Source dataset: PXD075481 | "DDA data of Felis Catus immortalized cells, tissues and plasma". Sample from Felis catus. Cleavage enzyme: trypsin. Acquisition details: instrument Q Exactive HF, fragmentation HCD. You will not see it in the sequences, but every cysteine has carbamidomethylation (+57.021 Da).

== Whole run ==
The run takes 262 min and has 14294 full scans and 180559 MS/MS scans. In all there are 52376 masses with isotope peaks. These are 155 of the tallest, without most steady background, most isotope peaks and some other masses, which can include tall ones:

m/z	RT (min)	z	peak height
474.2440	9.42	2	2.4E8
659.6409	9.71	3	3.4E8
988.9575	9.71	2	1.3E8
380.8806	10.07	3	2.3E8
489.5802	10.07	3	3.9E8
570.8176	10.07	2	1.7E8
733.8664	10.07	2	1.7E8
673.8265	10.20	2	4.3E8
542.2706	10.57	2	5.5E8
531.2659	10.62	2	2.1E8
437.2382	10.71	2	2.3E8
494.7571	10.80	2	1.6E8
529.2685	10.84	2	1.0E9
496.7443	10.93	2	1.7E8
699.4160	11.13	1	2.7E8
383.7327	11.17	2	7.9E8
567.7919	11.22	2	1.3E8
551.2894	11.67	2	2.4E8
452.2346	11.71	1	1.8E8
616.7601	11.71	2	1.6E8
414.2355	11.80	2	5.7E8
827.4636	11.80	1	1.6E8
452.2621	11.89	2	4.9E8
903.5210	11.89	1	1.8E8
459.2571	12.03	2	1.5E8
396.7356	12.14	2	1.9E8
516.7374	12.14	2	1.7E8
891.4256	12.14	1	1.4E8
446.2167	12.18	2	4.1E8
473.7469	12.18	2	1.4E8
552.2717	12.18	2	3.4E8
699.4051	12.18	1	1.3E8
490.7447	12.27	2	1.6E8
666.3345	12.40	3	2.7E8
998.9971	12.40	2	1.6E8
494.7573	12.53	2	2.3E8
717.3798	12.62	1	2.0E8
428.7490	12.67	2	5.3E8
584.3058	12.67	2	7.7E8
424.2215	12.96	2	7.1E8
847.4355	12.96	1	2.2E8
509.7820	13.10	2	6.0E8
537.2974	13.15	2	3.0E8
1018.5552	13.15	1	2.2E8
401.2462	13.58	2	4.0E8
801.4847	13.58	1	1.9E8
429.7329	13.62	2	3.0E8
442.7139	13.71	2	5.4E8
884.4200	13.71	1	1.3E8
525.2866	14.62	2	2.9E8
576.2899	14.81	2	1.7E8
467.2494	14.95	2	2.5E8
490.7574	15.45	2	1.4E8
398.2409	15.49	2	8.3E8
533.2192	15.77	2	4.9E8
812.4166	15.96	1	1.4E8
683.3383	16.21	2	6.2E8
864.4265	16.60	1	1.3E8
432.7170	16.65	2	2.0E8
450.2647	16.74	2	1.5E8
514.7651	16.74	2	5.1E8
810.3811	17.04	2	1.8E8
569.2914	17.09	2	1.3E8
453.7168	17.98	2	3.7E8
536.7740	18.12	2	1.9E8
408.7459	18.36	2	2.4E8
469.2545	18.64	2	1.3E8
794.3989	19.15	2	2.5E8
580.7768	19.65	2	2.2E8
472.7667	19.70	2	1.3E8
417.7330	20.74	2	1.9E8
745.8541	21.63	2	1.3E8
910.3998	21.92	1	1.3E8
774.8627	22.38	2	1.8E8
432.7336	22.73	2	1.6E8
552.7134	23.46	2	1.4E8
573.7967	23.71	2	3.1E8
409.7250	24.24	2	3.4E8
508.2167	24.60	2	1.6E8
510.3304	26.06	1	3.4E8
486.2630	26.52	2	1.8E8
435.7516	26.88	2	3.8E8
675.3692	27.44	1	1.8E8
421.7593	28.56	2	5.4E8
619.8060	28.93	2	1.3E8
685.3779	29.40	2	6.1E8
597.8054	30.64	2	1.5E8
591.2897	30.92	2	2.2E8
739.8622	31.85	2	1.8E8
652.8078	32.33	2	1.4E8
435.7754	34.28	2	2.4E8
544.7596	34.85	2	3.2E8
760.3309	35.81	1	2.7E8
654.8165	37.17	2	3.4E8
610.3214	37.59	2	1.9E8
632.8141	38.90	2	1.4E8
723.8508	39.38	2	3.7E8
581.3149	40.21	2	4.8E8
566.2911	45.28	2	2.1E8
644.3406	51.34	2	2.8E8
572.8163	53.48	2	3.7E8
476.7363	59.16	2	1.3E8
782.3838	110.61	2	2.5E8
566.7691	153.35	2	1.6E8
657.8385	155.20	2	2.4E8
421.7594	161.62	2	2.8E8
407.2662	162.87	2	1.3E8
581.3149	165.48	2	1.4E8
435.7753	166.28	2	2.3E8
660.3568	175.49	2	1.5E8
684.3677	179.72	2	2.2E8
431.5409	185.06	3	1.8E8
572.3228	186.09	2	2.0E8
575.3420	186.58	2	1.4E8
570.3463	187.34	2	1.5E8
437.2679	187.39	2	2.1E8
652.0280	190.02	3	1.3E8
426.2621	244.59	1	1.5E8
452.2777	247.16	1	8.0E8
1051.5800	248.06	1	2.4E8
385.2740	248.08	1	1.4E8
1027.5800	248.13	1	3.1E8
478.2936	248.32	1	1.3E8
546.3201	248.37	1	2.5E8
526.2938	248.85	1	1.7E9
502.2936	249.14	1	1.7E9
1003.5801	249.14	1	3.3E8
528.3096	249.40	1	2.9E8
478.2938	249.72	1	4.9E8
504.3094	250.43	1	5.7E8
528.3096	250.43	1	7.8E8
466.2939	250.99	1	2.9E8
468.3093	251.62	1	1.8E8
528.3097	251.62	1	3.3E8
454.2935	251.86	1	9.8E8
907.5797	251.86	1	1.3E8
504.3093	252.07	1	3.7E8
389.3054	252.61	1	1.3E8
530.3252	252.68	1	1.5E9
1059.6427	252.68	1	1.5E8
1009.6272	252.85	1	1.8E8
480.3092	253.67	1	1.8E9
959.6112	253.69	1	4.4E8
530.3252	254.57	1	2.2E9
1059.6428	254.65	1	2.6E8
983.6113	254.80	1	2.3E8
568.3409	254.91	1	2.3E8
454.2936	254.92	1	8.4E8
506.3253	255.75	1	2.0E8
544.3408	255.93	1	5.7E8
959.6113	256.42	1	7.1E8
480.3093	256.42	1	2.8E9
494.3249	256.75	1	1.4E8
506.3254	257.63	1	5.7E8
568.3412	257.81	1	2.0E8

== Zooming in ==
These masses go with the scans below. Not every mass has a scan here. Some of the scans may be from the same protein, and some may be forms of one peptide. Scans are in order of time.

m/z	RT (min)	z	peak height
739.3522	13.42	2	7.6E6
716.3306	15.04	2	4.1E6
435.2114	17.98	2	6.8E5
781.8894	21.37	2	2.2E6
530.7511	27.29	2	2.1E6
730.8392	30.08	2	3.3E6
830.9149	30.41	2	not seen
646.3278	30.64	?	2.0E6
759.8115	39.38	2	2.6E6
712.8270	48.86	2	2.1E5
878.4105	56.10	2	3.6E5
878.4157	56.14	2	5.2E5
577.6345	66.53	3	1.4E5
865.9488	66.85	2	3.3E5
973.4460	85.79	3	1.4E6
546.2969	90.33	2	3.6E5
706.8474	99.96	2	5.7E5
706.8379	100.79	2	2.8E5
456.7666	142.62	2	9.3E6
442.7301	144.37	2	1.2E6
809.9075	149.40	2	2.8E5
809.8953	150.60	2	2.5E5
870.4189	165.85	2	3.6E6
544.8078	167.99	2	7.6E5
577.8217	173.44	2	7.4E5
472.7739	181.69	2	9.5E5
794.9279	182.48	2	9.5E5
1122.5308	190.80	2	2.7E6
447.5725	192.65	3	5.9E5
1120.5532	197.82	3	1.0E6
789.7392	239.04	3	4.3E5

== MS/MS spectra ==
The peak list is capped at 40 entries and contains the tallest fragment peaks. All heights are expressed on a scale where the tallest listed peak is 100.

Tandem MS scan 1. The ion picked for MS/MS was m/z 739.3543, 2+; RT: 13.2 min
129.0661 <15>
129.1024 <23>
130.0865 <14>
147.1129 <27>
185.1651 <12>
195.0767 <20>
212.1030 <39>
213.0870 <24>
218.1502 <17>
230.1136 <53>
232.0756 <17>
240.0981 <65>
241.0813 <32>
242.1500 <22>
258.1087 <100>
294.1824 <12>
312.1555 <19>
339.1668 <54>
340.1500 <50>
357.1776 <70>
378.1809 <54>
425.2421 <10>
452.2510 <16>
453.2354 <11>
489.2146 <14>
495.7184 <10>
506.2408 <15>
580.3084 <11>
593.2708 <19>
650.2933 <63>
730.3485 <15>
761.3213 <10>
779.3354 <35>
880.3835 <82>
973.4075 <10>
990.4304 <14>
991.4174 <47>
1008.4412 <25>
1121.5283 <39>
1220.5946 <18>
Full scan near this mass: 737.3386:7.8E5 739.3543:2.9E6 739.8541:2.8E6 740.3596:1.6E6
Peak assignments: 147.1129: y1 +K, 218.1502: y2 +A, 378.1809: y3 +C, 506.2408: y4 +Q, 593.2708: y5 +S, 650.2933: y6 +G, 779.3354: y7 +E, 880.3835: y8 +T, 1008.4412: y9 +Q, 1121.5283: y10 +L, 1220.5946: y11 +V, 258.1087: b2 +QE, 357.1776: b3 +V, 129.1024: y1-H2O, 130.0865: y1-NH3, 489.2146: y4-NH3, 761.3213: y7-H2O, 990.4304: y9-H2O, 991.4174: y9-NH3, 495.7184: y9-H2O++, 240.0981: b2-H2O, 241.0813: b2-NH3, 339.1668: b3-H2O, 340.1500: b3-NH3, 452.2510: b4-H2O, 453.2354: b4-NH3, 580.3084: b5-H2O, 230.1136: a2, 730.3485: prec-H2O++, 232.0756: int. CA, 242.1500: int. LQ
Sequence: QEVLQTEGSQCAK
Confidence: very high, 99%
Runners-up: none
From: V-type proton ATPase subunit H (ATP6V1H, A0ABI7XEG8)

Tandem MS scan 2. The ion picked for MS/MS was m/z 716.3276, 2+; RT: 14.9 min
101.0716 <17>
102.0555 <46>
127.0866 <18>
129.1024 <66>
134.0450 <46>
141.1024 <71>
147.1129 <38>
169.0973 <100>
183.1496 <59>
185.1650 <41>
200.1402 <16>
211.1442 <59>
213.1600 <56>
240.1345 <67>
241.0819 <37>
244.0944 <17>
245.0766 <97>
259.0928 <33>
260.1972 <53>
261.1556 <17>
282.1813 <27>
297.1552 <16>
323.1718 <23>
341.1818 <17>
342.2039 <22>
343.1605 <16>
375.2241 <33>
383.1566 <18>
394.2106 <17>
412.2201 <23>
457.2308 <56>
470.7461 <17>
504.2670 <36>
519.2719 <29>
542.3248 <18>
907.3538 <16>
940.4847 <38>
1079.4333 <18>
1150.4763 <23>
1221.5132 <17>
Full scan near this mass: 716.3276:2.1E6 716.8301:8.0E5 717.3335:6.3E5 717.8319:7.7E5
Peak assignments: 134.0450: y1 +D, 907.3538: y7, 1079.4333: y9 +TA, 1150.4763: y10 +A, 1221.5132: y11 +A, 211.1442: b2 +LP, 282.1813: b3 +A, 245.0766: y2-H2O, 183.1496: a2, 240.1345: int. PAA, 341.1818: int. PAAT, 412.2201: int. PAATA, 102.0555: immonium E
Sequence: LPAATAKEEEEED
Confidence: high, 90%
Runners-up: none
From: A-type potassium channel modulatory protein DPP6 (DPP6, A0ABI7VU36)

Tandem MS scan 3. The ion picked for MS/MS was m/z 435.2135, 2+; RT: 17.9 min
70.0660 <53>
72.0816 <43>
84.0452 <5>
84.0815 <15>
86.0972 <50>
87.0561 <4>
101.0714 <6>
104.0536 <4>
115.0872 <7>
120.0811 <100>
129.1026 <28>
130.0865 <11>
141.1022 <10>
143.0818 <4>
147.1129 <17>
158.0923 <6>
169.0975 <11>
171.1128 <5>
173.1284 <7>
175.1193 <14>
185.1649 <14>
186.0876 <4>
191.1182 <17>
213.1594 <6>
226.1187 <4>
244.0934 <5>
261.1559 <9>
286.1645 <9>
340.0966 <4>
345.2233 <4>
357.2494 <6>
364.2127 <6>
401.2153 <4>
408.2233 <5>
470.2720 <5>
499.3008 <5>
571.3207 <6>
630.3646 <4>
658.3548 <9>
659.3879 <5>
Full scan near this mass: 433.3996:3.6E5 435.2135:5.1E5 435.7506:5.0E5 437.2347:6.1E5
Peak assignments: 147.1129: y1 +K, 261.1559: y2 +N, 408.2233: y3 +F, 129.1026: y1-H2O, 130.0865: y1-NH3, 191.1182: a2, 84.0452: immonium E-H2O, 84.0815: immonium K-NH3, 87.0561: immonium N, 120.0811: immonium F
Sequence: FANEFNK
Confidence: high, 95%
Runners-up: none
From: AB hydrolase-1 domain-containing protein (BPHL, A0ABI7ZMW6)

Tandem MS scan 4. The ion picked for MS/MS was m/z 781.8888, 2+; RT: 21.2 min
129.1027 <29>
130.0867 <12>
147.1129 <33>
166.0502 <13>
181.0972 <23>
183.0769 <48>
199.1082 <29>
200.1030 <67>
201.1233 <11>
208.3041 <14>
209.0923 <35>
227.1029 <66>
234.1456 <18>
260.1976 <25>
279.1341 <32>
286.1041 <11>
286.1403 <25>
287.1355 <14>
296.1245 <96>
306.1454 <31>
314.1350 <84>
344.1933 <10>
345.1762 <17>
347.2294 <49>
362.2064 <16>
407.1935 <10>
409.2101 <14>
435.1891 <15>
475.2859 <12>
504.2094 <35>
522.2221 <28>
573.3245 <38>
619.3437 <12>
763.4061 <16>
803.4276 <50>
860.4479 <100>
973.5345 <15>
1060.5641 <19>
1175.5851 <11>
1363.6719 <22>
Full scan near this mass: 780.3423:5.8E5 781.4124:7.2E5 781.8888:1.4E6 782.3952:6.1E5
Peak assignments: 147.1129: y1 +K, 234.1456: y2 +S, 362.2064: y3 +Q, 475.2859: y4 +L, 619.3437: y6 +GS, 803.4276: y8 +PS, 860.4479: y9 +G, 973.5345: y10 +L, 1060.5641: y11 +S, 1175.5851: y12 +D, 1363.6719: y14 +ST, 200.1030: b2 +AQ, 287.1355: b3 +S, 129.1027: y1-H2O, 130.0867: y1-NH3, 344.1933: y3-H2O, 345.1762: y3-NH3, 183.0769: b2-NH3
Sequence: AQSTDSLGPSGSLQSK
Confidence: very high, 99%
Runners-up: none
From: Rabaptin, RAB GTPase binding effector protein 1 (RABEP1, A0ABI7YMC7)

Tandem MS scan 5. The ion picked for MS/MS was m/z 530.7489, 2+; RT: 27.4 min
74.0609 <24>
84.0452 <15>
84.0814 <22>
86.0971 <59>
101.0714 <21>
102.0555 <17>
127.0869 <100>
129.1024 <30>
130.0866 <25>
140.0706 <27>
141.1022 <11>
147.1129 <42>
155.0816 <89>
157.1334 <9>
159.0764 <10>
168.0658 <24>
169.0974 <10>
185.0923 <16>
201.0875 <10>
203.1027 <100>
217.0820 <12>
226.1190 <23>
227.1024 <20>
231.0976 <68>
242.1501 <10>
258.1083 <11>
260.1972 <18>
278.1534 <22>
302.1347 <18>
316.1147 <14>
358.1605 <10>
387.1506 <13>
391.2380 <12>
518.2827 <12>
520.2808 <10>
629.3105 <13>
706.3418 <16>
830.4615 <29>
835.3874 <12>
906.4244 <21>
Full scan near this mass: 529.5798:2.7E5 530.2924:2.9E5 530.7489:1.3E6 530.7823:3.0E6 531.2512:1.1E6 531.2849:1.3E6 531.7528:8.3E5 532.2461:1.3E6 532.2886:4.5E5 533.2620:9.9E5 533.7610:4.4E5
Peak assignments: 147.1129: y1 +K, 278.1534: y2 +M, 391.2380: y3 +L, 520.2808: y4 +E, 706.3418: y6 +AD, 835.3874: y7 +E, 906.4244: y8 +A, 155.0816: b2 +GP, 226.1190: b3 +A, 129.1024: y1-H2O, 130.0866: y1-NH3, 127.0869: a2, 141.1022: int. PA-CO, 169.0974: int. PA, 201.0875: int. AE, 316.1147: int. EAD, 358.1605: int. DEL, 387.1506: int. AEAD, 84.0452: immonium E-H2O, 84.0814: immonium K-NH3, 86.0971: immonium L/I, 102.0555: immonium E
Sequence: GPAEADELMK
Confidence: very high, 99%
Runners-up: none
From: Glucose-6-phosphate 1-dehydrogenase (G6PD, A0ABI7VT67)

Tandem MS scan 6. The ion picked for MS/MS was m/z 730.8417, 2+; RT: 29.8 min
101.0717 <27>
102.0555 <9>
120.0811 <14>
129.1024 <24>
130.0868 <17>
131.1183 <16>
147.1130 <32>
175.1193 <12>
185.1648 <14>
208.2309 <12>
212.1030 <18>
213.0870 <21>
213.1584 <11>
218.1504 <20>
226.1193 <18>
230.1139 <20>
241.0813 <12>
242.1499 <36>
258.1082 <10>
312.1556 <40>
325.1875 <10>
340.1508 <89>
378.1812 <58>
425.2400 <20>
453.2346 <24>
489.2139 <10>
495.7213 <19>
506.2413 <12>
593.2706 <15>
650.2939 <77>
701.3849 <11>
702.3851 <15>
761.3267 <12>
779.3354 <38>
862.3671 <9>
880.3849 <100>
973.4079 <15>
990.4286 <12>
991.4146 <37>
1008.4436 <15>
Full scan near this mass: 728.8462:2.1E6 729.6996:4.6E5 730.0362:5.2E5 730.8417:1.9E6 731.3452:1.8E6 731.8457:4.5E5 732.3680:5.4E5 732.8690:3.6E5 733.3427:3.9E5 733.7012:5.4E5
Relative to scan 1, the neutral mass is about 17.03 Da lighter. Recurring here: scan 1's y2, y3, y4, y5, y6, y7, y8 and y9. Shifted by that mass: scan 1's b2 to 241.0813, b3 to 340.1508.
Peak assignments: 147.1130: y1 +K, 218.1504: y2 +A, 378.1812: y3 +C, 506.2413: y4 +Q, 593.2706: y5 +S, 650.2939: y6 +G, 779.3354: y7 +E, 880.3849: y8 +T, 1008.4436: y9 +Q, 241.0813: b2 +(-17.03)-QE, 340.1508: b3 +V, 453.2346: b4 +L, 129.1024: y1-H2O, 130.0868: y1-NH3, 489.2139: y4-NH3, 761.3267: y7-H2O, 862.3671: y8-H2O, 990.4286: y9-H2O, 991.4146: y9-NH3, 495.7213: y9-H2O++, 213.0870: a2, 312.1556: a3, 425.2400: a4, 185.1648: int. VL-CO, 212.1030: int. QT-H2O, 213.1584: int. VL, 230.1139: int. QT, 242.1499: int. LQ, 101.0717: immonium Q, 102.0555: immonium E
Sequence: (-17.03)-QEVLQTEGSQCAK
Confidence: very high, 99%
Runners-up: none
From: V-type proton ATPase subunit H (ATP6V1H, A0ABI7XEG8)

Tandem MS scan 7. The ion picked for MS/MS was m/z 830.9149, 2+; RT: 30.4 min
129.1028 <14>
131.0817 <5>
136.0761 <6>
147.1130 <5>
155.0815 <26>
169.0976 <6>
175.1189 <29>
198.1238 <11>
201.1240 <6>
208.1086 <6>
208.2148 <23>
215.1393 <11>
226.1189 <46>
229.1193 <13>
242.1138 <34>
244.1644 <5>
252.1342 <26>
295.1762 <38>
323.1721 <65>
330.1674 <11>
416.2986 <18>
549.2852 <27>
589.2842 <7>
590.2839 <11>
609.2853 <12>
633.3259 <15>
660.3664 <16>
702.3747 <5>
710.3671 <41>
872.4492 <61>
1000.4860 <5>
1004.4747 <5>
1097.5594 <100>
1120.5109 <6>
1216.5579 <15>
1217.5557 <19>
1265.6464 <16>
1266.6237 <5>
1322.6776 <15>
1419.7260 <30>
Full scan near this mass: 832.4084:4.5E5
Peak assignments: 175.1189: y1 +R, 416.2986: y3 +LK, 660.3664: y5 +ED, 872.4492: y7 +PD, 1097.5594: y9 +PQ, 549.2852: y9++, 1265.6464: y11 +PA, 633.3259: y11++, 1322.6776: y12 +G, 1419.7260: y13 +P, 710.3671: y13++, 242.1138: b2 +(+42.01)-AQ, 155.0815: int. PG, 169.0976: int. PA, 198.1238: int. QP-CO, 201.1240: int. DL-CO, 226.1189: int. QP, 229.1193: int. DL, 252.1342: int. PGP, 323.1721: int. PQP
Sequence: (+42.01)-AQPGPAPQPDEDLKR
Confidence: very high, 99%
Runners-up: none
From: a variant or close relative of Rabaptin, RAB GTPase binding effector protein 1 (RABEP1, A0ABI7YMC7)

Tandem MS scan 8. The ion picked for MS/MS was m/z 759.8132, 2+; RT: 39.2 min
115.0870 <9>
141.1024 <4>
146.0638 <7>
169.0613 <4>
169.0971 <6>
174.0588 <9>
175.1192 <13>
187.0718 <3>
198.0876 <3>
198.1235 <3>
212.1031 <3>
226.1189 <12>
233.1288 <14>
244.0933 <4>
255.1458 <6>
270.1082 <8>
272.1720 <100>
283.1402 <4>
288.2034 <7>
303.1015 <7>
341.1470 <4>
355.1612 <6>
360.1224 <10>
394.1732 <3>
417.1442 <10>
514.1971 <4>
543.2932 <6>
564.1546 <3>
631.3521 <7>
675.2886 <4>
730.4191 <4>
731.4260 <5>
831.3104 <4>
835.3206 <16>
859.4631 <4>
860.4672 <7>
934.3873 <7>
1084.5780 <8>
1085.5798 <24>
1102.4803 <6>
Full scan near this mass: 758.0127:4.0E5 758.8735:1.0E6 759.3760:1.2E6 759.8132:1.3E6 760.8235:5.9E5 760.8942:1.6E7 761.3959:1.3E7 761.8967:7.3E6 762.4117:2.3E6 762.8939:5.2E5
Peak assignments: 175.1192: y1 +R, 272.1720: y2 +P, 675.2886: y5 +CQD, 835.3206: y6 +C, 934.3873: y7 +V, 1102.4803: y9 +PA, 174.0588: b1 +(+42.01)-M, 303.1015: b2 +E, 360.1224: b3 +G, 417.1442: b4 +G, 514.1971: b5 +P, 255.1458: y2-NH3, 146.0638: a1, 141.1024: int. PA-CO, 169.0613: int. EG-H2O, 169.0971: int. PA, 187.0718: int. EG, 212.1031: int. GGP, 226.1189: int. GPA, 244.0933: int. QD, 283.1402: int. GGPA, 341.1470: int. QDP, 564.1546: int. CCQD
Sequence: (+42.01)-MEGGPAVCCQDPR
Confidence: very high, 99%
Runners-up: none
From: calcium/calmodulin-dependent protein kinase (CAMKK1, A0ABI7ZLY1)

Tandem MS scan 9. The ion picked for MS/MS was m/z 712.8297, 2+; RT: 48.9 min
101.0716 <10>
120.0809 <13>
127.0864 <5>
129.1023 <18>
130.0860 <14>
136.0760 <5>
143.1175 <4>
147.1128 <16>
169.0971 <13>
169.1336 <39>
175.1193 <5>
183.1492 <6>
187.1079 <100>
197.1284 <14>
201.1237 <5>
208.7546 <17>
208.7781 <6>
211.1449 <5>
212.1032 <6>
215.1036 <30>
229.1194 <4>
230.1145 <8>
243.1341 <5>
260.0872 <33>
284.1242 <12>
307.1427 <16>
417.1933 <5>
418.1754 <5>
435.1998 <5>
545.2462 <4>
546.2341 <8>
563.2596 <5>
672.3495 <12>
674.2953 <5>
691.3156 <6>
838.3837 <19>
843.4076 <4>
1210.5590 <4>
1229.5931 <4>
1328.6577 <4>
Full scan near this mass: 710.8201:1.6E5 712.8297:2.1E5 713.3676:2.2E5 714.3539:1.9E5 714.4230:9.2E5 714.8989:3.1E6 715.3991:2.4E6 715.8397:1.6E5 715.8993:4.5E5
Peak assignments: 147.1128: y1 +K, 307.1427: y2 +C, 435.1998: y3 +Q, 563.2596: y4 +Q, 691.3156: y5 +Q, 838.3837: y6 +F, 1210.5590: y10, 215.1036: b2 +DV, 129.1023: y1-H2O, 130.0860: y1-NH3, 417.1933: y3-H2O, 418.1754: y3-NH3, 545.2462: y4-H2O, 546.2341: y4-NH3, 674.2953: y5-NH3, 284.1242: b3-H2O, 187.1079: a2, 201.1237: int. DI-CO, 229.1194: int. DI, 260.0872: int. SGD, 101.0716: immonium Q, 120.0809: immonium F
Sequence: DVSGDIFQQQCK
Confidence: very high, 99%
Runners-up: none
From: Glucose-6-phosphate 1-dehydrogenase (G6PD, A0ABI7VT67)

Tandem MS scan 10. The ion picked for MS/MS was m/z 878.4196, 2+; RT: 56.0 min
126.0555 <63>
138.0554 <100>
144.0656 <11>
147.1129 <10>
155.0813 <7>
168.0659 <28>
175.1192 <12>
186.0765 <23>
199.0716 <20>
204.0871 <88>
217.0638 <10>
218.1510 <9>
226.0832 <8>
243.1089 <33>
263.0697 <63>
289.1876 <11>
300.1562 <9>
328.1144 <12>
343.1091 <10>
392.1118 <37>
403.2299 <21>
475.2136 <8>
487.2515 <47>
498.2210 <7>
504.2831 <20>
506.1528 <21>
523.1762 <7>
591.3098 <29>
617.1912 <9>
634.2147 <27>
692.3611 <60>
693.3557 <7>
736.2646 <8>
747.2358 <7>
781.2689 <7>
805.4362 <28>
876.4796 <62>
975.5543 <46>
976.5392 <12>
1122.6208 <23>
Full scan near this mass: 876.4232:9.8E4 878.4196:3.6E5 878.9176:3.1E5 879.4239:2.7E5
Peak assignments: 147.1129: y1 +K, 218.1510: y2 +A, 289.1876: y3 +A, 403.2299: y4 +N, 504.2831: y5 +T, 591.3098: y6 +S, 692.3611: y7 +T, 805.4362: y8 +I, 876.4796: y9 +A, 975.5543: y10 +V, 1122.6208: y11 +F, 263.0697: b2 +M(+15.99)D, 392.1118: b3 +E, 506.1528: b4 +N, 634.2147: b5 +Q, 781.2689: b6 +F, 487.2515: y5-NH3, 199.0716: b2-CH4SO, 328.1144: b3-CH4SO, 617.1912: b5-NH3, 243.1089: int. NQ
Sequence: M(+15.99)DENQFVAITSTNAAK
Confidence: very high, 99%
Runners-up: none
From: Amidohydrolase-related domain-containing protein (CRMP1, A0ABI7Y6J8)

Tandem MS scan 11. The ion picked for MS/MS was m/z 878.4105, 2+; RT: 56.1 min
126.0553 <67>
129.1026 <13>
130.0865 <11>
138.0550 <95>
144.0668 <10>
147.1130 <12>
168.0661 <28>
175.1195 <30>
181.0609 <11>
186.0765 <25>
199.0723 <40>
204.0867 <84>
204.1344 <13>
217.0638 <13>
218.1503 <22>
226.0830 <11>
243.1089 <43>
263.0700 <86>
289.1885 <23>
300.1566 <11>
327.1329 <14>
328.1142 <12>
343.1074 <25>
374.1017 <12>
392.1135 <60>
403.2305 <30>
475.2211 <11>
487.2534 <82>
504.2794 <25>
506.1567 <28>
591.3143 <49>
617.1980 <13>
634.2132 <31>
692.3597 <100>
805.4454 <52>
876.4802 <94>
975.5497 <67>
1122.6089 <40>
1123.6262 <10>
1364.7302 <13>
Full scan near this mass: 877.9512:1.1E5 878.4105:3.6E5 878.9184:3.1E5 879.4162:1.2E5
Same precursor as scan 10 and at about the same time. Recurring here: that scan's y4, y5, y6, y7, y8, y9, y10 and y11.
Peak assignments: 147.1130: y1 +K, 218.1503: y2 +A, 289.1885: y3 +A, 403.2305: y4 +N, 504.2794: y5 +T, 591.3143: y6 +S, 692.3597: y7 +T, 805.4454: y8 +I, 876.4802: y9 +A, 975.5497: y10 +V, 1122.6089: y11 +F, 1364.7302: y13 +NQ, 263.0700: b2 +M(+15.99)D, 392.1135: b3 +E, 506.1567: b4 +N, 634.2132: b5 +Q, 129.1026: y1-H2O, 130.0865: y1-NH3, 487.2534: y5-NH3, 199.0723: b2-CH4SO, 328.1142: b3-CH4SO, 374.1017: b3-H2O, 243.1089: int. NQ
Sequence: M(+15.99)DENQFVAITSTNAAK
Confidence: very high, 99%
Runners-up: none
From: Amidohydrolase-related domain-containing protein (CRMP1, A0ABI7Y6J8)

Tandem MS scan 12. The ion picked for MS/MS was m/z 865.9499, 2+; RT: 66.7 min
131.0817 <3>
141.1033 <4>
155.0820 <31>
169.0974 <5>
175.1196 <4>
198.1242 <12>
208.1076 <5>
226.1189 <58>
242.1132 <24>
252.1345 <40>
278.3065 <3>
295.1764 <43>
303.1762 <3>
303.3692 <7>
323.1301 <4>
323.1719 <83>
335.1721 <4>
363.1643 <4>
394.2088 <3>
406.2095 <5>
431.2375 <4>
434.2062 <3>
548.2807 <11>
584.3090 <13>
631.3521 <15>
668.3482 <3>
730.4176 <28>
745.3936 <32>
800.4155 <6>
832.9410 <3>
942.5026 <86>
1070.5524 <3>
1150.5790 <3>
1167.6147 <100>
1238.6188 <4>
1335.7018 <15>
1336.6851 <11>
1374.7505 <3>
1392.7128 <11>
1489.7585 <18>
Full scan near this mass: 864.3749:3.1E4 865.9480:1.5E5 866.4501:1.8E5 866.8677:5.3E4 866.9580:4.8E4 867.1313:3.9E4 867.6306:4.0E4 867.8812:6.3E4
Peak assignments: 175.1196: y1 +R, 303.1762: y2 +Q, 431.2375: y3 +Q, 631.3521: y5 +SL, 730.4176: y6 +V, 942.5026: y8 +PD, 1070.5524: y9 +Q, 1167.6147: y10 +P, 584.3090: y10++, 1335.7018: y12 +PA, 668.3482: y12++, 1392.7128: y13 +G, 1489.7585: y14 +P, 745.3936: y14++, 242.1132: b2 +(+42.01)-AQ, 1150.5790: y10-NH3, 800.4155: y15-H2O++, 141.1033: int. PA-CO, 155.0820: int. PG, 169.0974: int. PA, 198.1242: int. QP-CO, 226.1189: int. QP, 252.1345: int. PGP, 323.1719: int. PQP, 394.2088: int. PAPQ, 548.2807: int. PGPAPQ
Sequence: (+42.01)-AQPGPAPQPDVSLQQR
Confidence: very high, 99%
Runners-up: none
From: Rabaptin, RAB GTPase binding effector protein 1 (RABEP1, A0ABI7YMC7)

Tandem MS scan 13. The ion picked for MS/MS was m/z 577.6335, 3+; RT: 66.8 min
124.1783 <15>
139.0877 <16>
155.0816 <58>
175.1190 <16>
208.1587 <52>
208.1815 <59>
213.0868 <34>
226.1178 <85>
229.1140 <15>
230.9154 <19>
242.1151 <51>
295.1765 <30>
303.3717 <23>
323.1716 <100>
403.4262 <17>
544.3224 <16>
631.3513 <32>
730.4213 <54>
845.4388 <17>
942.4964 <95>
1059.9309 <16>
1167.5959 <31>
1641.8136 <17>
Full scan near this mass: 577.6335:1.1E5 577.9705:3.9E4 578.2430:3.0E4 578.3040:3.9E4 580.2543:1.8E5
The same neutral mass as scan 12, at another charge and at about the same time. The peaks in common include scan 12's b2, y1, y5, y6, y8 and y10.
Peak assignments: 175.1190: y1 +R, 544.3224: y4 +LQQ, 631.3513: y5 +S, 730.4213: y6 +V, 845.4388: y7 +D, 942.4964: y8 +P, 1167.5959: y10 +PQ, 242.1151: b2 +(+42.01)-AQ, 226.1178: int. GPA, 323.1716: int. PQP
Sequence: (+42.01)-AQPGPAPQPDVSLQQR
Confidence: very high, 99%
Runners-up: none
From: Rabaptin, RAB GTPase binding effector protein 1 (RABEP1, A0ABI7YMC7)

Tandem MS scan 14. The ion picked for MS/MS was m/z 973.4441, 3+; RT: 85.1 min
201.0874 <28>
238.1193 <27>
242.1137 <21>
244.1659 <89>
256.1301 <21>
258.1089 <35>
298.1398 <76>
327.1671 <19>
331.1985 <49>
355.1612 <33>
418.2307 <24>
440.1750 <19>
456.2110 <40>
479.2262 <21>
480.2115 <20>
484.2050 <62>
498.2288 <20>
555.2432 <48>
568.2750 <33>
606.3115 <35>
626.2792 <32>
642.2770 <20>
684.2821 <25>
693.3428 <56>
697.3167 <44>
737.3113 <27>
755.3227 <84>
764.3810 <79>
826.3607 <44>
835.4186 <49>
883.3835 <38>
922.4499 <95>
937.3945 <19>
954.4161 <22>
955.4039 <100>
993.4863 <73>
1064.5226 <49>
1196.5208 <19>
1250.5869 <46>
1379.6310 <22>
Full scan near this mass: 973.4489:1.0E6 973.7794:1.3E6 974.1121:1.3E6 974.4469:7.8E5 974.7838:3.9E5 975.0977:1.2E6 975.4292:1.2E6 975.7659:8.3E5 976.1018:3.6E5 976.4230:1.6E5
Peak assignments: no assignments
Sequence: no confident match

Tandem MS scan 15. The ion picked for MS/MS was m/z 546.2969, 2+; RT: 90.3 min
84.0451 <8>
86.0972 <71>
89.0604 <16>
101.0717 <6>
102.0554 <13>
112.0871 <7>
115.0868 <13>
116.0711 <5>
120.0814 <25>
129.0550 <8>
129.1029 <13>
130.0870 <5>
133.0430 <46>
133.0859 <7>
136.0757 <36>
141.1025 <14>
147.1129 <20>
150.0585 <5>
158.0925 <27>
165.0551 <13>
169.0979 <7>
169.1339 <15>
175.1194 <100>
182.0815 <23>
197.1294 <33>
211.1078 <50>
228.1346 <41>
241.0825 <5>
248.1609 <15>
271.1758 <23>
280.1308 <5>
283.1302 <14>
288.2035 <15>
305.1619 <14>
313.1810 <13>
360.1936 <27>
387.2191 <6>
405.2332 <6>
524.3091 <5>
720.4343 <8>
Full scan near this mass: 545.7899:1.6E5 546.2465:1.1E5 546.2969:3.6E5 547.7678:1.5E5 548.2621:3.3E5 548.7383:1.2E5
Peak assignments: no assignments
Sequence: unassigned

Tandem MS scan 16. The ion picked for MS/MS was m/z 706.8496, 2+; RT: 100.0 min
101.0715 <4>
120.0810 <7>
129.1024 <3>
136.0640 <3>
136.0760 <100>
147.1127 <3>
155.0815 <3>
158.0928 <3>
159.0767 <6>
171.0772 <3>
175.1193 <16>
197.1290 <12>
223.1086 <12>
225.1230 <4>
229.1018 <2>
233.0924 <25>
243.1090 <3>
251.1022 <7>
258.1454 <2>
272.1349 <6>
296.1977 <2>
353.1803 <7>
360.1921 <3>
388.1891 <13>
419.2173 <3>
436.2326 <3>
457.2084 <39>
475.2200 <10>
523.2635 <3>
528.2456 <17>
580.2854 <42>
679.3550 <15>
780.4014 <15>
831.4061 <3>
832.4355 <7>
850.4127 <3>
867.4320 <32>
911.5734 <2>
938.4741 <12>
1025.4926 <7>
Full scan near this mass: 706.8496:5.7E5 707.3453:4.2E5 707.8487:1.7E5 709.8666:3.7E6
Peak assignments: 175.1193: y1 +R, 436.2326: y3 +FN, 523.2635: y4 +S, 580.2854: y5 +G, 679.3550: y6 +V, 780.4014: y7 +T, 867.4320: y8 +S, 938.4741: y9 +A, 1025.4926: y10 +S, 225.1230: b2 +(-17.03)-QL, 388.1891: b3 +Y, 475.2200: b4 +S, 158.0928: y1-NH3, 272.1349: y2-NH3, 850.4127: y8-NH3, 457.2084: b4-H2O, 528.2456: b5-H2O, 197.1290: a2, 360.1921: a3, 159.0767: int. SA, 223.1086: int. YS-CO, 233.0924: int. YS-H2O, 251.1022: int. YS, 258.1454: int. TVG, 101.0715: immonium Q, 120.0810: immonium F, 136.0760: immonium Y
Sequence: (-17.03)-QLYSASTVGSFNR
Confidence: very high, 99%
Runners-up: none
From: A-type potassium channel modulatory protein DPP6 (DPP6, A0ABI7VU36)

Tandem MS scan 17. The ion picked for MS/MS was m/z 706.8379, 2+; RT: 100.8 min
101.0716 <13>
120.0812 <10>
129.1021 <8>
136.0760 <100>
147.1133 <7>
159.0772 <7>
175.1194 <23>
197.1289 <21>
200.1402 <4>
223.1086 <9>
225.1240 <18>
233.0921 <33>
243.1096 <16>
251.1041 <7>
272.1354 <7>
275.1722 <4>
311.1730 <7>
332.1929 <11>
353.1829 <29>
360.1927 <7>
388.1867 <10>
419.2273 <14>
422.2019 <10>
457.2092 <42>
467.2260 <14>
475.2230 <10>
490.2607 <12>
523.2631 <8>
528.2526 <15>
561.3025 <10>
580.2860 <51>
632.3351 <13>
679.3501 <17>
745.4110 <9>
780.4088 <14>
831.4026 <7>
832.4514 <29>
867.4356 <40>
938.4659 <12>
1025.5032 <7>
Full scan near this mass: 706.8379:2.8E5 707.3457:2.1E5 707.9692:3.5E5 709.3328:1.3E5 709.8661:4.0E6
The same precursor as scan 16. The peaks in common include scan 16's y1, y4, y5, y6, y7, y8, y9 and y10.
Peak assignments: 175.1194: y1 +R, 523.2631: y4 +SFN, 580.2860: y5 +G, 679.3501: y6 +V, 780.4088: y7 +T, 867.4356: y8 +S, 938.4659: y9 +A, 1025.5032: y10 +S, 225.1240: b2 +(-17.03)-QL, 388.1867: b3 +Y, 475.2230: b4 +S, 272.1354: y2-NH3, 457.2092: b4-H2O, 528.2526: b5-H2O, 197.1289: a2, 360.1927: a3, 159.0772: int. SA, 223.1086: int. YS-CO, 233.0921: int. YS-H2O, 251.1041: int. YS, 101.0716: immonium Q, 120.0812: immonium F, 136.0760: immonium Y
Sequence: (-17.03)-QLYSASTVGSFNR
Confidence: very high, 99%
Runners-up: none
From: A-type potassium channel modulatory protein DPP6 (DPP6, A0ABI7VU36)

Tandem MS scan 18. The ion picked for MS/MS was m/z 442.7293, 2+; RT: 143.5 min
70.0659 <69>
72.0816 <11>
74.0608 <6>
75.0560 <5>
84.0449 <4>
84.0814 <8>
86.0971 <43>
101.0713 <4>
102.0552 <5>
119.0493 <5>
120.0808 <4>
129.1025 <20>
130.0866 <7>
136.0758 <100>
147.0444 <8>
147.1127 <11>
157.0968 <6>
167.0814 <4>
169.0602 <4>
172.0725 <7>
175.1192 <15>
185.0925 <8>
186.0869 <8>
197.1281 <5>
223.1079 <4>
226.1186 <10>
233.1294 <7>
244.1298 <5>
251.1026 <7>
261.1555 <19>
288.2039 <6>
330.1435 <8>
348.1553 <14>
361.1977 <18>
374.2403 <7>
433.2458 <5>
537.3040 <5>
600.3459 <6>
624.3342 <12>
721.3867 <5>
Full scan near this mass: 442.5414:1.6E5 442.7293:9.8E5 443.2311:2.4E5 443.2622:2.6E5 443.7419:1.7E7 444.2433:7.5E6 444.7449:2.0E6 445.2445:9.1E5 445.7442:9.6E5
Peak assignments: 147.1127: y1 +K, 261.1555: y2 +N, 374.2403: y3 +I, 537.3040: y4 +Y, 624.3342: y5 +S, 721.3867: y6 +P, 361.1977: y6++, 348.1553: b3 +YPS, 129.1025: y1-H2O, 130.0866: y1-NH3, 244.1298: y2-NH3, 330.1435: b3-H2O, 233.1294: a2, 157.0968: int. PS-CO, 167.0814: int. PS-H2O, 185.0925: int. PS, 223.1079: int. SY-CO, 251.1026: int. SY, 70.0659: immonium P, 84.0814: immonium K-NH3, 86.0971: immonium L/I, 136.0758: immonium Y
Sequence: YPSYINK
Confidence: very high, 99%
Runners-up: none
From: AB hydrolase-1 domain-containing protein (BPHL, A0ABI7ZMW6)

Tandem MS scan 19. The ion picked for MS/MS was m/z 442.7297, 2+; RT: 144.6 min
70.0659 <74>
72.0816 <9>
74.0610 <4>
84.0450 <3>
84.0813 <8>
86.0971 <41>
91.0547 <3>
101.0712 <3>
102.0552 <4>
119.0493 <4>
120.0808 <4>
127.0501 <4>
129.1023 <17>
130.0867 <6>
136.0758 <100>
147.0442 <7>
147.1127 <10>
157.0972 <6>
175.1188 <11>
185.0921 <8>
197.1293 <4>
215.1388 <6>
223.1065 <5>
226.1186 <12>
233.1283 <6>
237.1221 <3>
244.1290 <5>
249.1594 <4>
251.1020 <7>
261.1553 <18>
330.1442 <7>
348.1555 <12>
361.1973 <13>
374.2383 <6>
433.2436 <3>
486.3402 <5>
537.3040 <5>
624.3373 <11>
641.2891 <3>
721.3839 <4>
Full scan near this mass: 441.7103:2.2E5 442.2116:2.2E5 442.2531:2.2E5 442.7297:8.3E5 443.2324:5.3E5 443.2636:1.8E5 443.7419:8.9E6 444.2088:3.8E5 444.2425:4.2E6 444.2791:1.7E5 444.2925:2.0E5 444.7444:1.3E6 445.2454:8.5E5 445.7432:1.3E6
The same precursor as scan 18. Recurring here: that scan's b3, y1, y2, y3, y4, y5, y6 and y6++.
Peak assignments: 147.1127: y1 +K, 261.1553: y2 +N, 374.2383: y3 +I, 537.3040: y4 +Y, 624.3373: y5 +S, 721.3839: y6 +P, 361.1973: y6++, 348.1555: b3 +YPS, 129.1023: y1-H2O, 130.0867: y1-NH3, 244.1290: y2-NH3, 330.1442: b3-H2O, 233.1283: a2, 157.0972: int. PS-CO, 185.0921: int. PS, 223.1065: int. SY-CO, 251.1020: int. SY, 70.0659: immonium P, 84.0813: immonium K-NH3, 86.0971: immonium L/I, 136.0758: immonium Y
Sequence: YPSYINK
Confidence: very high, 99%
Runners-up: none
From: AB hydrolase-1 domain-containing protein (BPHL, A0ABI7ZMW6)

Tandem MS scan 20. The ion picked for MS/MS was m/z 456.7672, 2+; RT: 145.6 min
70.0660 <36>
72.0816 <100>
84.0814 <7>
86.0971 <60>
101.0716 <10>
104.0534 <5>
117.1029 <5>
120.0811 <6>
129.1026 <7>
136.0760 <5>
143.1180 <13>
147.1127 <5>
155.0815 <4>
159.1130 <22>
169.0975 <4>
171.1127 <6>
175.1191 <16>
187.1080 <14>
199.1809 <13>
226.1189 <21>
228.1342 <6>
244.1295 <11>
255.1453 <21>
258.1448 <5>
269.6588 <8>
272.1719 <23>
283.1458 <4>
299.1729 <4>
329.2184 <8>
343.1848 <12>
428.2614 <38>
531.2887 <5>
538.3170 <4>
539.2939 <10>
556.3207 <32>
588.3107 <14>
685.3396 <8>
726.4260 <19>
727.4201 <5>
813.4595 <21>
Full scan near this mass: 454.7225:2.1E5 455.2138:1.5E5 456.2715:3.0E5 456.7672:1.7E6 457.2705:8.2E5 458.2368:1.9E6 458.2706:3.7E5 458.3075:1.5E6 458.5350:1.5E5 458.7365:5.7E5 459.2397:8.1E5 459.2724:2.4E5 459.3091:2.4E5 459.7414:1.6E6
Peak assignments: 175.1191: y1 +R, 272.1719: y2 +P, 428.2614: y4 +GV, 556.3207: y5 +Q, 726.4260: y7 +GL, 813.4595: y8 +S, 187.1080: b2 +VS, 244.1295: b3 +G, 255.1453: y2-NH3, 539.2939: y5-NH3, 169.0975: b2-H2O, 226.1189: b3-H2O, 159.1130: a2, 143.1180: int. GL-CO, 171.1127: int. GL, 258.1448: int. SGL, 299.1729: int. GLQ, 70.0660: immonium P, 72.0816: immonium V, 86.0971: immonium L/I, 101.0716: immonium Q
Sequence: VSGLQGVPR
Confidence: very high, 99%
Runners-up: none
From: Amidohydrolase-related domain-containing protein (CRMP1, A0ABI7Y6J8)

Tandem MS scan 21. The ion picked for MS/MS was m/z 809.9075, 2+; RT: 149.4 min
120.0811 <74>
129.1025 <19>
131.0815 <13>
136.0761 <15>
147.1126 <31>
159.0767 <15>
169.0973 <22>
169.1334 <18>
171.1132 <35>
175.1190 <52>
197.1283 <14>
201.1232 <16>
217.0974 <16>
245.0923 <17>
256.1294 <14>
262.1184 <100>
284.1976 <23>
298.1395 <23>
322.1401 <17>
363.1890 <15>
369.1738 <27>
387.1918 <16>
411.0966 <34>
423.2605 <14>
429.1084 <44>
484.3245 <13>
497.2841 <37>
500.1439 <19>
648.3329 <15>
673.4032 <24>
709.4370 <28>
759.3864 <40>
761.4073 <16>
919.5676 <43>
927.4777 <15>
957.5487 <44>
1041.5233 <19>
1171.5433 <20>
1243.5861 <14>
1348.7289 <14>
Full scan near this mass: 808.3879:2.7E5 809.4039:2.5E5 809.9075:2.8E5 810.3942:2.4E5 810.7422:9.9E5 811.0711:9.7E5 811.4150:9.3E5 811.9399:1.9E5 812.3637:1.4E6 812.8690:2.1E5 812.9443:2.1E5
Peak assignments: 175.1190: y1 +R, 673.4032: y6, 159.0767: b2 +SA, 131.0815: a2
Sequence: SAEDSSQQISALVQR
Confidence: low, 60%
Runners-up: VALVYGQM(+15.99)NEPPGAR as its M+1 isotope, very low, 5%
From: Rabaptin, RAB GTPase binding effector protein 1 (RABEP1, A0ABI7YMC7), if the peptide is right

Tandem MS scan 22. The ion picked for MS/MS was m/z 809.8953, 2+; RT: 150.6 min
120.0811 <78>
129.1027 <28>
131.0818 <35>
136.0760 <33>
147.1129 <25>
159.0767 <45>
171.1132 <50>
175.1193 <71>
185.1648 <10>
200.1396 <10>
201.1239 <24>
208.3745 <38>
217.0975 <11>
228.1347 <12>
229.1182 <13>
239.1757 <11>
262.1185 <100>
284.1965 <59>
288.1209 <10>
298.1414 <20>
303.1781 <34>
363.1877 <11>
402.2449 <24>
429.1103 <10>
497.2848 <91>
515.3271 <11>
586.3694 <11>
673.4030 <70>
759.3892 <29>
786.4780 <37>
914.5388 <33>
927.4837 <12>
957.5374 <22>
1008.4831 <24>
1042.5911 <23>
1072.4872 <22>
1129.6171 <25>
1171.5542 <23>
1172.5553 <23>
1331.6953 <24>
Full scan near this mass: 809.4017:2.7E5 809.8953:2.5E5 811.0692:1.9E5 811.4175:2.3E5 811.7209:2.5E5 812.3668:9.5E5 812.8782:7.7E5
Peak assignments: 175.1193: y1 +R, 303.1781: y2 +Q, 402.2449: y3 +V, 515.3271: y4 +L, 586.3694: y5 +A, 673.4030: y6 +S, 786.4780: y7 +I, 914.5388: y8 +Q, 1042.5911: y9 +Q, 1129.6171: y10 +S, 1331.6953: y12 +DS, 159.0767: b2 +SA, 288.1209: b3 +E, 131.0818: a2, 284.1965: int. ALV
Sequence: SAEDSSQQISALVQR
Confidence: high, 90%
Runners-up: none
From: Rabaptin, RAB GTPase binding effector protein 1 (RABEP1, A0ABI7YMC7)

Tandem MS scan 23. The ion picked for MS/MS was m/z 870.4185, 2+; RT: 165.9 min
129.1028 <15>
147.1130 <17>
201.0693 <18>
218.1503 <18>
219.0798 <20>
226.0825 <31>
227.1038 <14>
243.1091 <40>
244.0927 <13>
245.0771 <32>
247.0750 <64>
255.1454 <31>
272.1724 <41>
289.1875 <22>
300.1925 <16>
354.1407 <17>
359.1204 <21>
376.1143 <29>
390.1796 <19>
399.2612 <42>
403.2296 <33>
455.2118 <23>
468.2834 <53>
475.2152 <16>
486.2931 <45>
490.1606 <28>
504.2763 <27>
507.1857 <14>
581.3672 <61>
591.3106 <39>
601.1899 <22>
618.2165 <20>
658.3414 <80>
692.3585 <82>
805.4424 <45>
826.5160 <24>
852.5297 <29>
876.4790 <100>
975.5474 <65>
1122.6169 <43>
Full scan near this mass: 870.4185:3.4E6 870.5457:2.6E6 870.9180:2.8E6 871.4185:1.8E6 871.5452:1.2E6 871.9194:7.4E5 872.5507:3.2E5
Relative to scan 11, this peptide measures about 15.98 Da lighter. Recurring here: that scan's y4, y5, y6, y7, y8, y9, y10 and y11. Moved by the same mass: scan 11's b4 to 490.1606, b5 to 618.2165.
Peak assignments: 147.1130: y1 +K, 218.1503: y2 +A, 289.1875: y3 +A, 403.2296: y4 +N, 504.2763: y5 +T, 591.3106: y6 +S, 692.3585: y7 +T, 805.4424: y8 +I, 876.4790: y9 +A, 975.5474: y10 +V, 1122.6169: y11 +F, 247.0750: b2 +MD, 376.1143: b3 +E, 490.1606: b4 +N, 618.2165: b5 +Q, 129.1028: y1-H2O, 601.1899: b5-NH3, 219.0798: a2, 226.0825: int. EN-H2O, 243.1091: int. NQ, 244.0927: int. EN, 245.0771: int. DE, 359.1204: int. DEN, 390.1796: int. NQF
Sequence: MDENQFVAITSTNAAK
Confidence: very high, 99%
Runners-up: none
From: Amidohydrolase-related domain-containing protein (CRMP1, A0ABI7Y6J8)

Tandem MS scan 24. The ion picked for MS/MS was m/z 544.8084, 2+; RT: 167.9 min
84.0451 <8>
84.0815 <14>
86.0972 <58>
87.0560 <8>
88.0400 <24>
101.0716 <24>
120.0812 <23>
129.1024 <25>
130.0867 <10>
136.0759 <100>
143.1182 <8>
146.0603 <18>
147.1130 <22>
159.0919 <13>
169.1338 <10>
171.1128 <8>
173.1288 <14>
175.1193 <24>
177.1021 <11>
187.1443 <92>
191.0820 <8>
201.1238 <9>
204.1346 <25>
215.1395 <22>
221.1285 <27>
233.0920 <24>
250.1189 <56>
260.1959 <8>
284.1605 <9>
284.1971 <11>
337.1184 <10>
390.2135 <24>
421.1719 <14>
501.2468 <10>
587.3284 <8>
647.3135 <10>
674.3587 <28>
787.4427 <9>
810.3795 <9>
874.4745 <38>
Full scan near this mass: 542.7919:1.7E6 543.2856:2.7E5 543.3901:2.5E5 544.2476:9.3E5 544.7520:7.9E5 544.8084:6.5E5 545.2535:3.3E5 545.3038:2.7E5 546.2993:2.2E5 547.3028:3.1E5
Peak assignments: 175.1193: y1 +R, 587.3284: y5, 674.3587: y6 +S, 787.4427: y7 +L, 874.4745: y8 +S, 215.1395: b2 +TL, 284.1605: b3-H2O, 187.1443: a2, 84.0451: immonium Q-NH3, 86.0972: immonium L/I, 87.0560: immonium N, 101.0716: immonium Q
Sequence: TLSLSGNQLR
Confidence: very high, 99%
Runners-up: none
From: Leucine rich repeat containing 57 (LRRC57, A0ABI7XS16)

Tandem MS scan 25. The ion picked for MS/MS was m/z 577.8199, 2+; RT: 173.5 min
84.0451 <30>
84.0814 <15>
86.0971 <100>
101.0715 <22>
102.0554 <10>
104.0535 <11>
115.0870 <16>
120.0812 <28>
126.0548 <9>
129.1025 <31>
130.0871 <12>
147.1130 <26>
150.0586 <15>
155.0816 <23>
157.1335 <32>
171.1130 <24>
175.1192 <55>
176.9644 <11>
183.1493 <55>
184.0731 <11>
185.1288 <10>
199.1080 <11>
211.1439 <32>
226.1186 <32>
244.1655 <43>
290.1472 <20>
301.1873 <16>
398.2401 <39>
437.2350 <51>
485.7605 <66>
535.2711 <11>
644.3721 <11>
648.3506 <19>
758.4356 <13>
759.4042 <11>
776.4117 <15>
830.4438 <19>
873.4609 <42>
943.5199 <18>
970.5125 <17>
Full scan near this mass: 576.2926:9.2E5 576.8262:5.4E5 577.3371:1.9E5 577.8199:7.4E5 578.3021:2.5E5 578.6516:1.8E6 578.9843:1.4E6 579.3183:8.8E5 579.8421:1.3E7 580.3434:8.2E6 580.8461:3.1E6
Peak assignments: 175.1192: y1 +R, 535.2711: y4 +CSL, 648.3506: y5 +L, 776.4117: y6 +Q, 873.4609: y7 +P, 437.2350: y7++, 970.5125: y8 +P, 485.7605: y8++, 185.1288: b2 +AL, 157.1335: a2, 183.1493: int. LP-CO, 211.1439: int. LP, 226.1186: int. PQ, 84.0451: immonium Q-NH3, 86.0971: immonium L/I, 101.0715: immonium Q
Sequence: ALPPQLCSLR
Confidence: very high, 99%
Runners-up: none
From: Leucine rich repeat containing 57 (LRRC57, A0ABI7XS16)

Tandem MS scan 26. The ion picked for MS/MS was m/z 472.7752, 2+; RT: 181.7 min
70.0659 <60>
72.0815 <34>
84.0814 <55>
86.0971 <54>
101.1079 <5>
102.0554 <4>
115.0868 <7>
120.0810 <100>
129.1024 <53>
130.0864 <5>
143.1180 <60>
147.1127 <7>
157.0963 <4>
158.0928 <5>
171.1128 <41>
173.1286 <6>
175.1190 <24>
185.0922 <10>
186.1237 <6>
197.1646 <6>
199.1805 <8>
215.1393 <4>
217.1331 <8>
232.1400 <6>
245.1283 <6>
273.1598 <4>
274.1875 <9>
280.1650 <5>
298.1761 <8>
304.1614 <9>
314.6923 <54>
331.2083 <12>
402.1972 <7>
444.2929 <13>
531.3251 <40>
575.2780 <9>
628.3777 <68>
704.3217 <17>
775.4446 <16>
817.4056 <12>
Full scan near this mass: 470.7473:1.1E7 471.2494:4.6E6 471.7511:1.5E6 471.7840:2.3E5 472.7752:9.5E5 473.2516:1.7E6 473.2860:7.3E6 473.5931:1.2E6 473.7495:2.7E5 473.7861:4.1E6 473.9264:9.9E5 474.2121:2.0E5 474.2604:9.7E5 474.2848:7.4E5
Peak assignments: 175.1190: y1 +R, 171.1128: b2 +VA, 158.0928: y1-NH3, 245.1283: y2-NH3, 143.1180: a2, 72.0815: immonium V, 86.0971: immonium L/I
Sequence: VAVNWLSR
Confidence: low, 55%
Runners-up: none
From: A-type potassium channel modulatory protein DPP6 (DPP6, A0ABI7VU36), if the peptide is right

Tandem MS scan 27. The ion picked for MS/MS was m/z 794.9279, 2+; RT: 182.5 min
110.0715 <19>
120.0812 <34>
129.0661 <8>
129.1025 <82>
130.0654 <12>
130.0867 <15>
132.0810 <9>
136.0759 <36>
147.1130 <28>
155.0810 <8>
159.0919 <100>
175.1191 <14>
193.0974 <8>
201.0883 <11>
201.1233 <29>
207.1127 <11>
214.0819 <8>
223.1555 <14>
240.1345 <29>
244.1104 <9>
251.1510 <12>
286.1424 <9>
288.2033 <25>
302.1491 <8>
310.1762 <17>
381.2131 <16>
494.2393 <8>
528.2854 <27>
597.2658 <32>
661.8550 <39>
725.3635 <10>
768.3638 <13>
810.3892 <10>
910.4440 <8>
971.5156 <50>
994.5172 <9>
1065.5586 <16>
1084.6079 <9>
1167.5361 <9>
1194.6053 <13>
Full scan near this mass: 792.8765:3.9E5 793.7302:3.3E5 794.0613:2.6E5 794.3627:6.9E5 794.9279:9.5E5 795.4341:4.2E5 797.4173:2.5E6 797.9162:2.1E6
Peak assignments: no assignments
Sequence: unknown

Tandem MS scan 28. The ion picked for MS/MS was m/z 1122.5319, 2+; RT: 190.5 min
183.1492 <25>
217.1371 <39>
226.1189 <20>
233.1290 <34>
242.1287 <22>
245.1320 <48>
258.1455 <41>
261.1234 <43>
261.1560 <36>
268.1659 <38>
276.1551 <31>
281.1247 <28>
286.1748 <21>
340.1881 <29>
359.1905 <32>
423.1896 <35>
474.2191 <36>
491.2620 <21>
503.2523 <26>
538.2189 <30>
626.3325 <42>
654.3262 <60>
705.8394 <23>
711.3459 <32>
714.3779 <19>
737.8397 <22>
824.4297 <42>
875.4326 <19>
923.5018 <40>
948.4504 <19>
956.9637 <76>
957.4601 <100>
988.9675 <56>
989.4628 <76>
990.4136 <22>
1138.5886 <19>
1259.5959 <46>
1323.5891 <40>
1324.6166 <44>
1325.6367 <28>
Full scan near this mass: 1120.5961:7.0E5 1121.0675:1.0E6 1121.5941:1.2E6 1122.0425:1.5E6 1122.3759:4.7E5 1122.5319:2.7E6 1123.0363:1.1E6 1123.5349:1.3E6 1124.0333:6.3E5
Peak assignments: no assignments
Sequence: none found

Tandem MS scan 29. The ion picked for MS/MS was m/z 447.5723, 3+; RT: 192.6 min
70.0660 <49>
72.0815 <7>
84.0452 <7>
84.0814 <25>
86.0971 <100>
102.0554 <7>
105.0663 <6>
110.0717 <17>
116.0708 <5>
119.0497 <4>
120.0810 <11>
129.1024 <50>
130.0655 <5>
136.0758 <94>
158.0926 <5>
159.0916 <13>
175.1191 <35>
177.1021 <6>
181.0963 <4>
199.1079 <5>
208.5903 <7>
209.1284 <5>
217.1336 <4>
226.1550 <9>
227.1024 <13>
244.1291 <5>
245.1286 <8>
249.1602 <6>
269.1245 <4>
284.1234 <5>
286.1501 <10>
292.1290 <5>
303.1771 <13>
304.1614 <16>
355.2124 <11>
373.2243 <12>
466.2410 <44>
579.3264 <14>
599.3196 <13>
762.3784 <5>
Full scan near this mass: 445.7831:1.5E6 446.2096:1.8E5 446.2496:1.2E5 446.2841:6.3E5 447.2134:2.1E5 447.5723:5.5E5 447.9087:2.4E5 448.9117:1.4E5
Peak assignments: 175.1191: y1 +R, 303.1771: y2 +Q, 466.2410: y3 +Y, 579.3264: y4 +L, 226.1550: b2 +KP, 373.2243: b3 +F, 599.3196: b5 +PE, 762.3784: b6 +Y, 158.0926: y1-NH3, 286.1501: y2-NH3, 209.1284: b2-NH3, 105.0663: b2-NH3++, 355.2124: b3-H2O, 199.1079: int. PE-CO, 217.1336: int. PF-CO, 227.1024: int. PE, 245.1286: int. PF, 292.1290: int. YQ, 70.0660: immonium P, 84.0452: immonium E-H2O, 84.0814: immonium K-NH3, 86.0971: immonium L/I, 102.0554: immonium E, 120.0810: immonium F, 136.0758: immonium Y
Sequence: KPFPEYLYQR
Confidence: very high, 99%
Runners-up: none
From: Amidohydrolase-related domain-containing protein (CRMP1, A0ABI7Y6J8)

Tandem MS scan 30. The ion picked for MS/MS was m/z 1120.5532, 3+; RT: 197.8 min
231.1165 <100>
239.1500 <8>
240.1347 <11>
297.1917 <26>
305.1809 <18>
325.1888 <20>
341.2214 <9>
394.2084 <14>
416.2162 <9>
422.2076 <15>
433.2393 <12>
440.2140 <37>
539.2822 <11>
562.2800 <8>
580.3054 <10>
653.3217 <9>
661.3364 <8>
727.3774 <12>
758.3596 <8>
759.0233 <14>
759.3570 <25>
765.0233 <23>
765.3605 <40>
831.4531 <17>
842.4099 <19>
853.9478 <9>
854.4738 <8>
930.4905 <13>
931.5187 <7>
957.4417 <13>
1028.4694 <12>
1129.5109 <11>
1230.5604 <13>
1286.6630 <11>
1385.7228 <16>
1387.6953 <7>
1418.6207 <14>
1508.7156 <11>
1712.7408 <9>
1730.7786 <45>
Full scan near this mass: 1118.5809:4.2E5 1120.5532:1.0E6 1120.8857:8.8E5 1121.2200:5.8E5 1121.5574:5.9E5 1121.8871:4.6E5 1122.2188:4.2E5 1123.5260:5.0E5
Peak assignments: 305.1809: y3 +GTK, 433.2393: y4 +Q, 580.3054: y5 +F, 727.3774: y6 +F, 842.4099: y7 +D, 957.4417: y8 +D, 1028.4694: y9 +A, 1129.5109: y10 +T, 1230.5604: y11 +T, 1418.6207: y13 +GM, 1730.7786: y16 +PSQ, 1508.7156: y28++, 231.1165: b2 +MV, 416.2162: y4-NH3, 1712.7408: y16-H2O, 325.1888: int. IPGG, 440.2140: int. PGGID, 539.2822: int. PGGIDV
Sequence: MVIPGGIDVNTYLQKPSQGMTTADDFFQGTK
Confidence: high, 90%
Runners-up: none
From: Amidohydrolase-related domain-containing protein (CRMP1, A0ABI7Y6J8)

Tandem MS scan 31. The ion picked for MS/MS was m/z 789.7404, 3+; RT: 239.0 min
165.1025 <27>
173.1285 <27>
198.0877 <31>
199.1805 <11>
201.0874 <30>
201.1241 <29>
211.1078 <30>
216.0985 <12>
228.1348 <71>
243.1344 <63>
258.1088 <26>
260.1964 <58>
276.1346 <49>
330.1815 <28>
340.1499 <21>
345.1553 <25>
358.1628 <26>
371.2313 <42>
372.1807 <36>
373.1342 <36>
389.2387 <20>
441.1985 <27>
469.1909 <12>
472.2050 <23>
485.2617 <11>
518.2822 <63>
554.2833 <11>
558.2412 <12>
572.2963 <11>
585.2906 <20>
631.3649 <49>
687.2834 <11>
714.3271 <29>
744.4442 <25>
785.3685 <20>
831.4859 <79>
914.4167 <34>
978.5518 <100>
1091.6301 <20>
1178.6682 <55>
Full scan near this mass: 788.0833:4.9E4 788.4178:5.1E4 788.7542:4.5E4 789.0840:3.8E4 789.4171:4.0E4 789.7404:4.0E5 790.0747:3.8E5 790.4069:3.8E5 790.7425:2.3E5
Peak assignments: 260.1964: y2 +LK, 389.2387: y3 +E, 518.2822: y4 +E, 631.3649: y5 +L, 744.4442: y6 +L, 831.4859: y7 +S, 978.5518: y8 +F, 1091.6301: y9 +L, 1178.6682: y10 +S, 228.1348: b2 +VQ, 472.2050: b4 +ED, 585.2906: b5 +L, 714.3271: b6 +E, 785.3685: b7 +A, 914.4167: b8 +E, 371.2313: y3-H2O, 211.1078: b2-NH3, 340.1499: b3-NH3, 173.1285: int. SL-CO, 198.0877: int. QS-H2O, 201.0874: int. EA, 201.1241: int. SL, 216.0985: int. QS, 243.1344: int. LE, 258.1088: int. QE, 276.1346: int. FQ, 358.1628: int. EDL, 373.1342: int. QED, 485.2617: int. LLEE
Sequence: VQEDLEAEFQSLFSLLEELK
Confidence: very high, 99%
Runners-up: none
From: Fibronectin type III and SPRY domain-containing protein 1 (FSD1, A0ABI8AQU7)

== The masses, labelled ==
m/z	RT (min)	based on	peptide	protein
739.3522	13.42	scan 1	QEVLQTEGSQCAK	ATP6V1H
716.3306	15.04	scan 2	LPAATAKEEEEED	DPP6
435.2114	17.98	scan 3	FANEFNK	BPHL
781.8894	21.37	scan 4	AQSTDSLGPSGSLQSK	RABEP1
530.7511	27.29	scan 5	GPAEADELMK	G6PD
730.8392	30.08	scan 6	(-17.03)-QEVLQTEGSQCAK	ATP6V1H
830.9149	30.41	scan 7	(+42.01)-AQPGPAPQPDEDLKR	a variant or close relative of RABEP1
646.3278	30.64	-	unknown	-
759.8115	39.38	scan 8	(+42.01)-MEGGPAVCCQDPR	CAMKK1
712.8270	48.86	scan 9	DVSGDIFQQQCK	G6PD
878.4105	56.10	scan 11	M(+15.99)DENQFVAITSTNAAK	CRMP1
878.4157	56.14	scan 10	M(+15.99)DENQFVAITSTNAAK	CRMP1
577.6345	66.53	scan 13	(+42.01)-AQPGPAPQPDVSLQQR	RABEP1
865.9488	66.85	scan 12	(+42.01)-AQPGPAPQPDVSLQQR	RABEP1
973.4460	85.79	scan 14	unknown	-
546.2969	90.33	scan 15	unknown	-
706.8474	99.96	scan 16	(-17.03)-QLYSASTVGSFNR	DPP6
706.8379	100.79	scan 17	(-17.03)-QLYSASTVGSFNR	DPP6
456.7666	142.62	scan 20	VSGLQGVPR	CRMP1
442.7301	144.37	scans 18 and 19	YPSYINK	BPHL
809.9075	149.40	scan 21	SAEDSSQQISALVQR (uncertain)	RABEP1, if the peptide is right
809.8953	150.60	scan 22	SAEDSSQQISALVQR	RABEP1
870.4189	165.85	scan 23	MDENQFVAITSTNAAK	CRMP1
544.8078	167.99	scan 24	TLSLSGNQLR	LRRC57
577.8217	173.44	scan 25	ALPPQLCSLR	LRRC57
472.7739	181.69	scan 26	VAVNWLSR (uncertain)	DPP6, if the peptide is right
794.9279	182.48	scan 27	unknown	-
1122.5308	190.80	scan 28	unknown	-
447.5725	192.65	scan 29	KPFPEYLYQR	CRMP1
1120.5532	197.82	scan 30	MVIPGGIDVNTYLQKPSQGMTTADDFFQGTK	CRMP1
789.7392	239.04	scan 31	VQEDLEAEFQSLFSLLEELK	FSD1

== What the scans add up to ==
- Scans 2, 16 and 17: 2 peptides of A-type potassium channel modulatory protein DPP6 (DPP6, A0ABI7VU36). These scans cover residues 513-525 and 853-865 of its 865 residues. Scan 26 may belong here too.
- Scans 3, 18 and 19: 2 peptides of AB hydrolase-1 domain-containing protein (BPHL, A0ABI7ZMW6). These scans cover residues 152-158 and 278-284 of its 291 residues.
- Scans 4, 7, 12, 13 and 22: 4 peptides of Rabaptin, RAB GTPase binding effector protein 1 (RABEP1, A0ABI7YMC7) or of its close relatives. Scan 21 may belong here too.
- Scans 5 and 9: 2 peptides of Glucose-6-phosphate 1-dehydrogenase (G6PD, A0ABI7VT67). These scans cover residues 415-426 and 528-537 of its 691 residues.
- Scans 10, 11, 20, 23, 29 and 30: 4 peptides of Amidohydrolase-related domain-containing protein (CRMP1, A0ABI7Y6J8). These scans cover residues 178-208, 489-504, 586-595 and 602-610 of its 686 residues.
- Scans 24 and 25: 2 peptides of Leucine rich repeat containing 57 (LRRC57, A0ABI7XS16). These scans cover residues 112-131 of its 239 residues.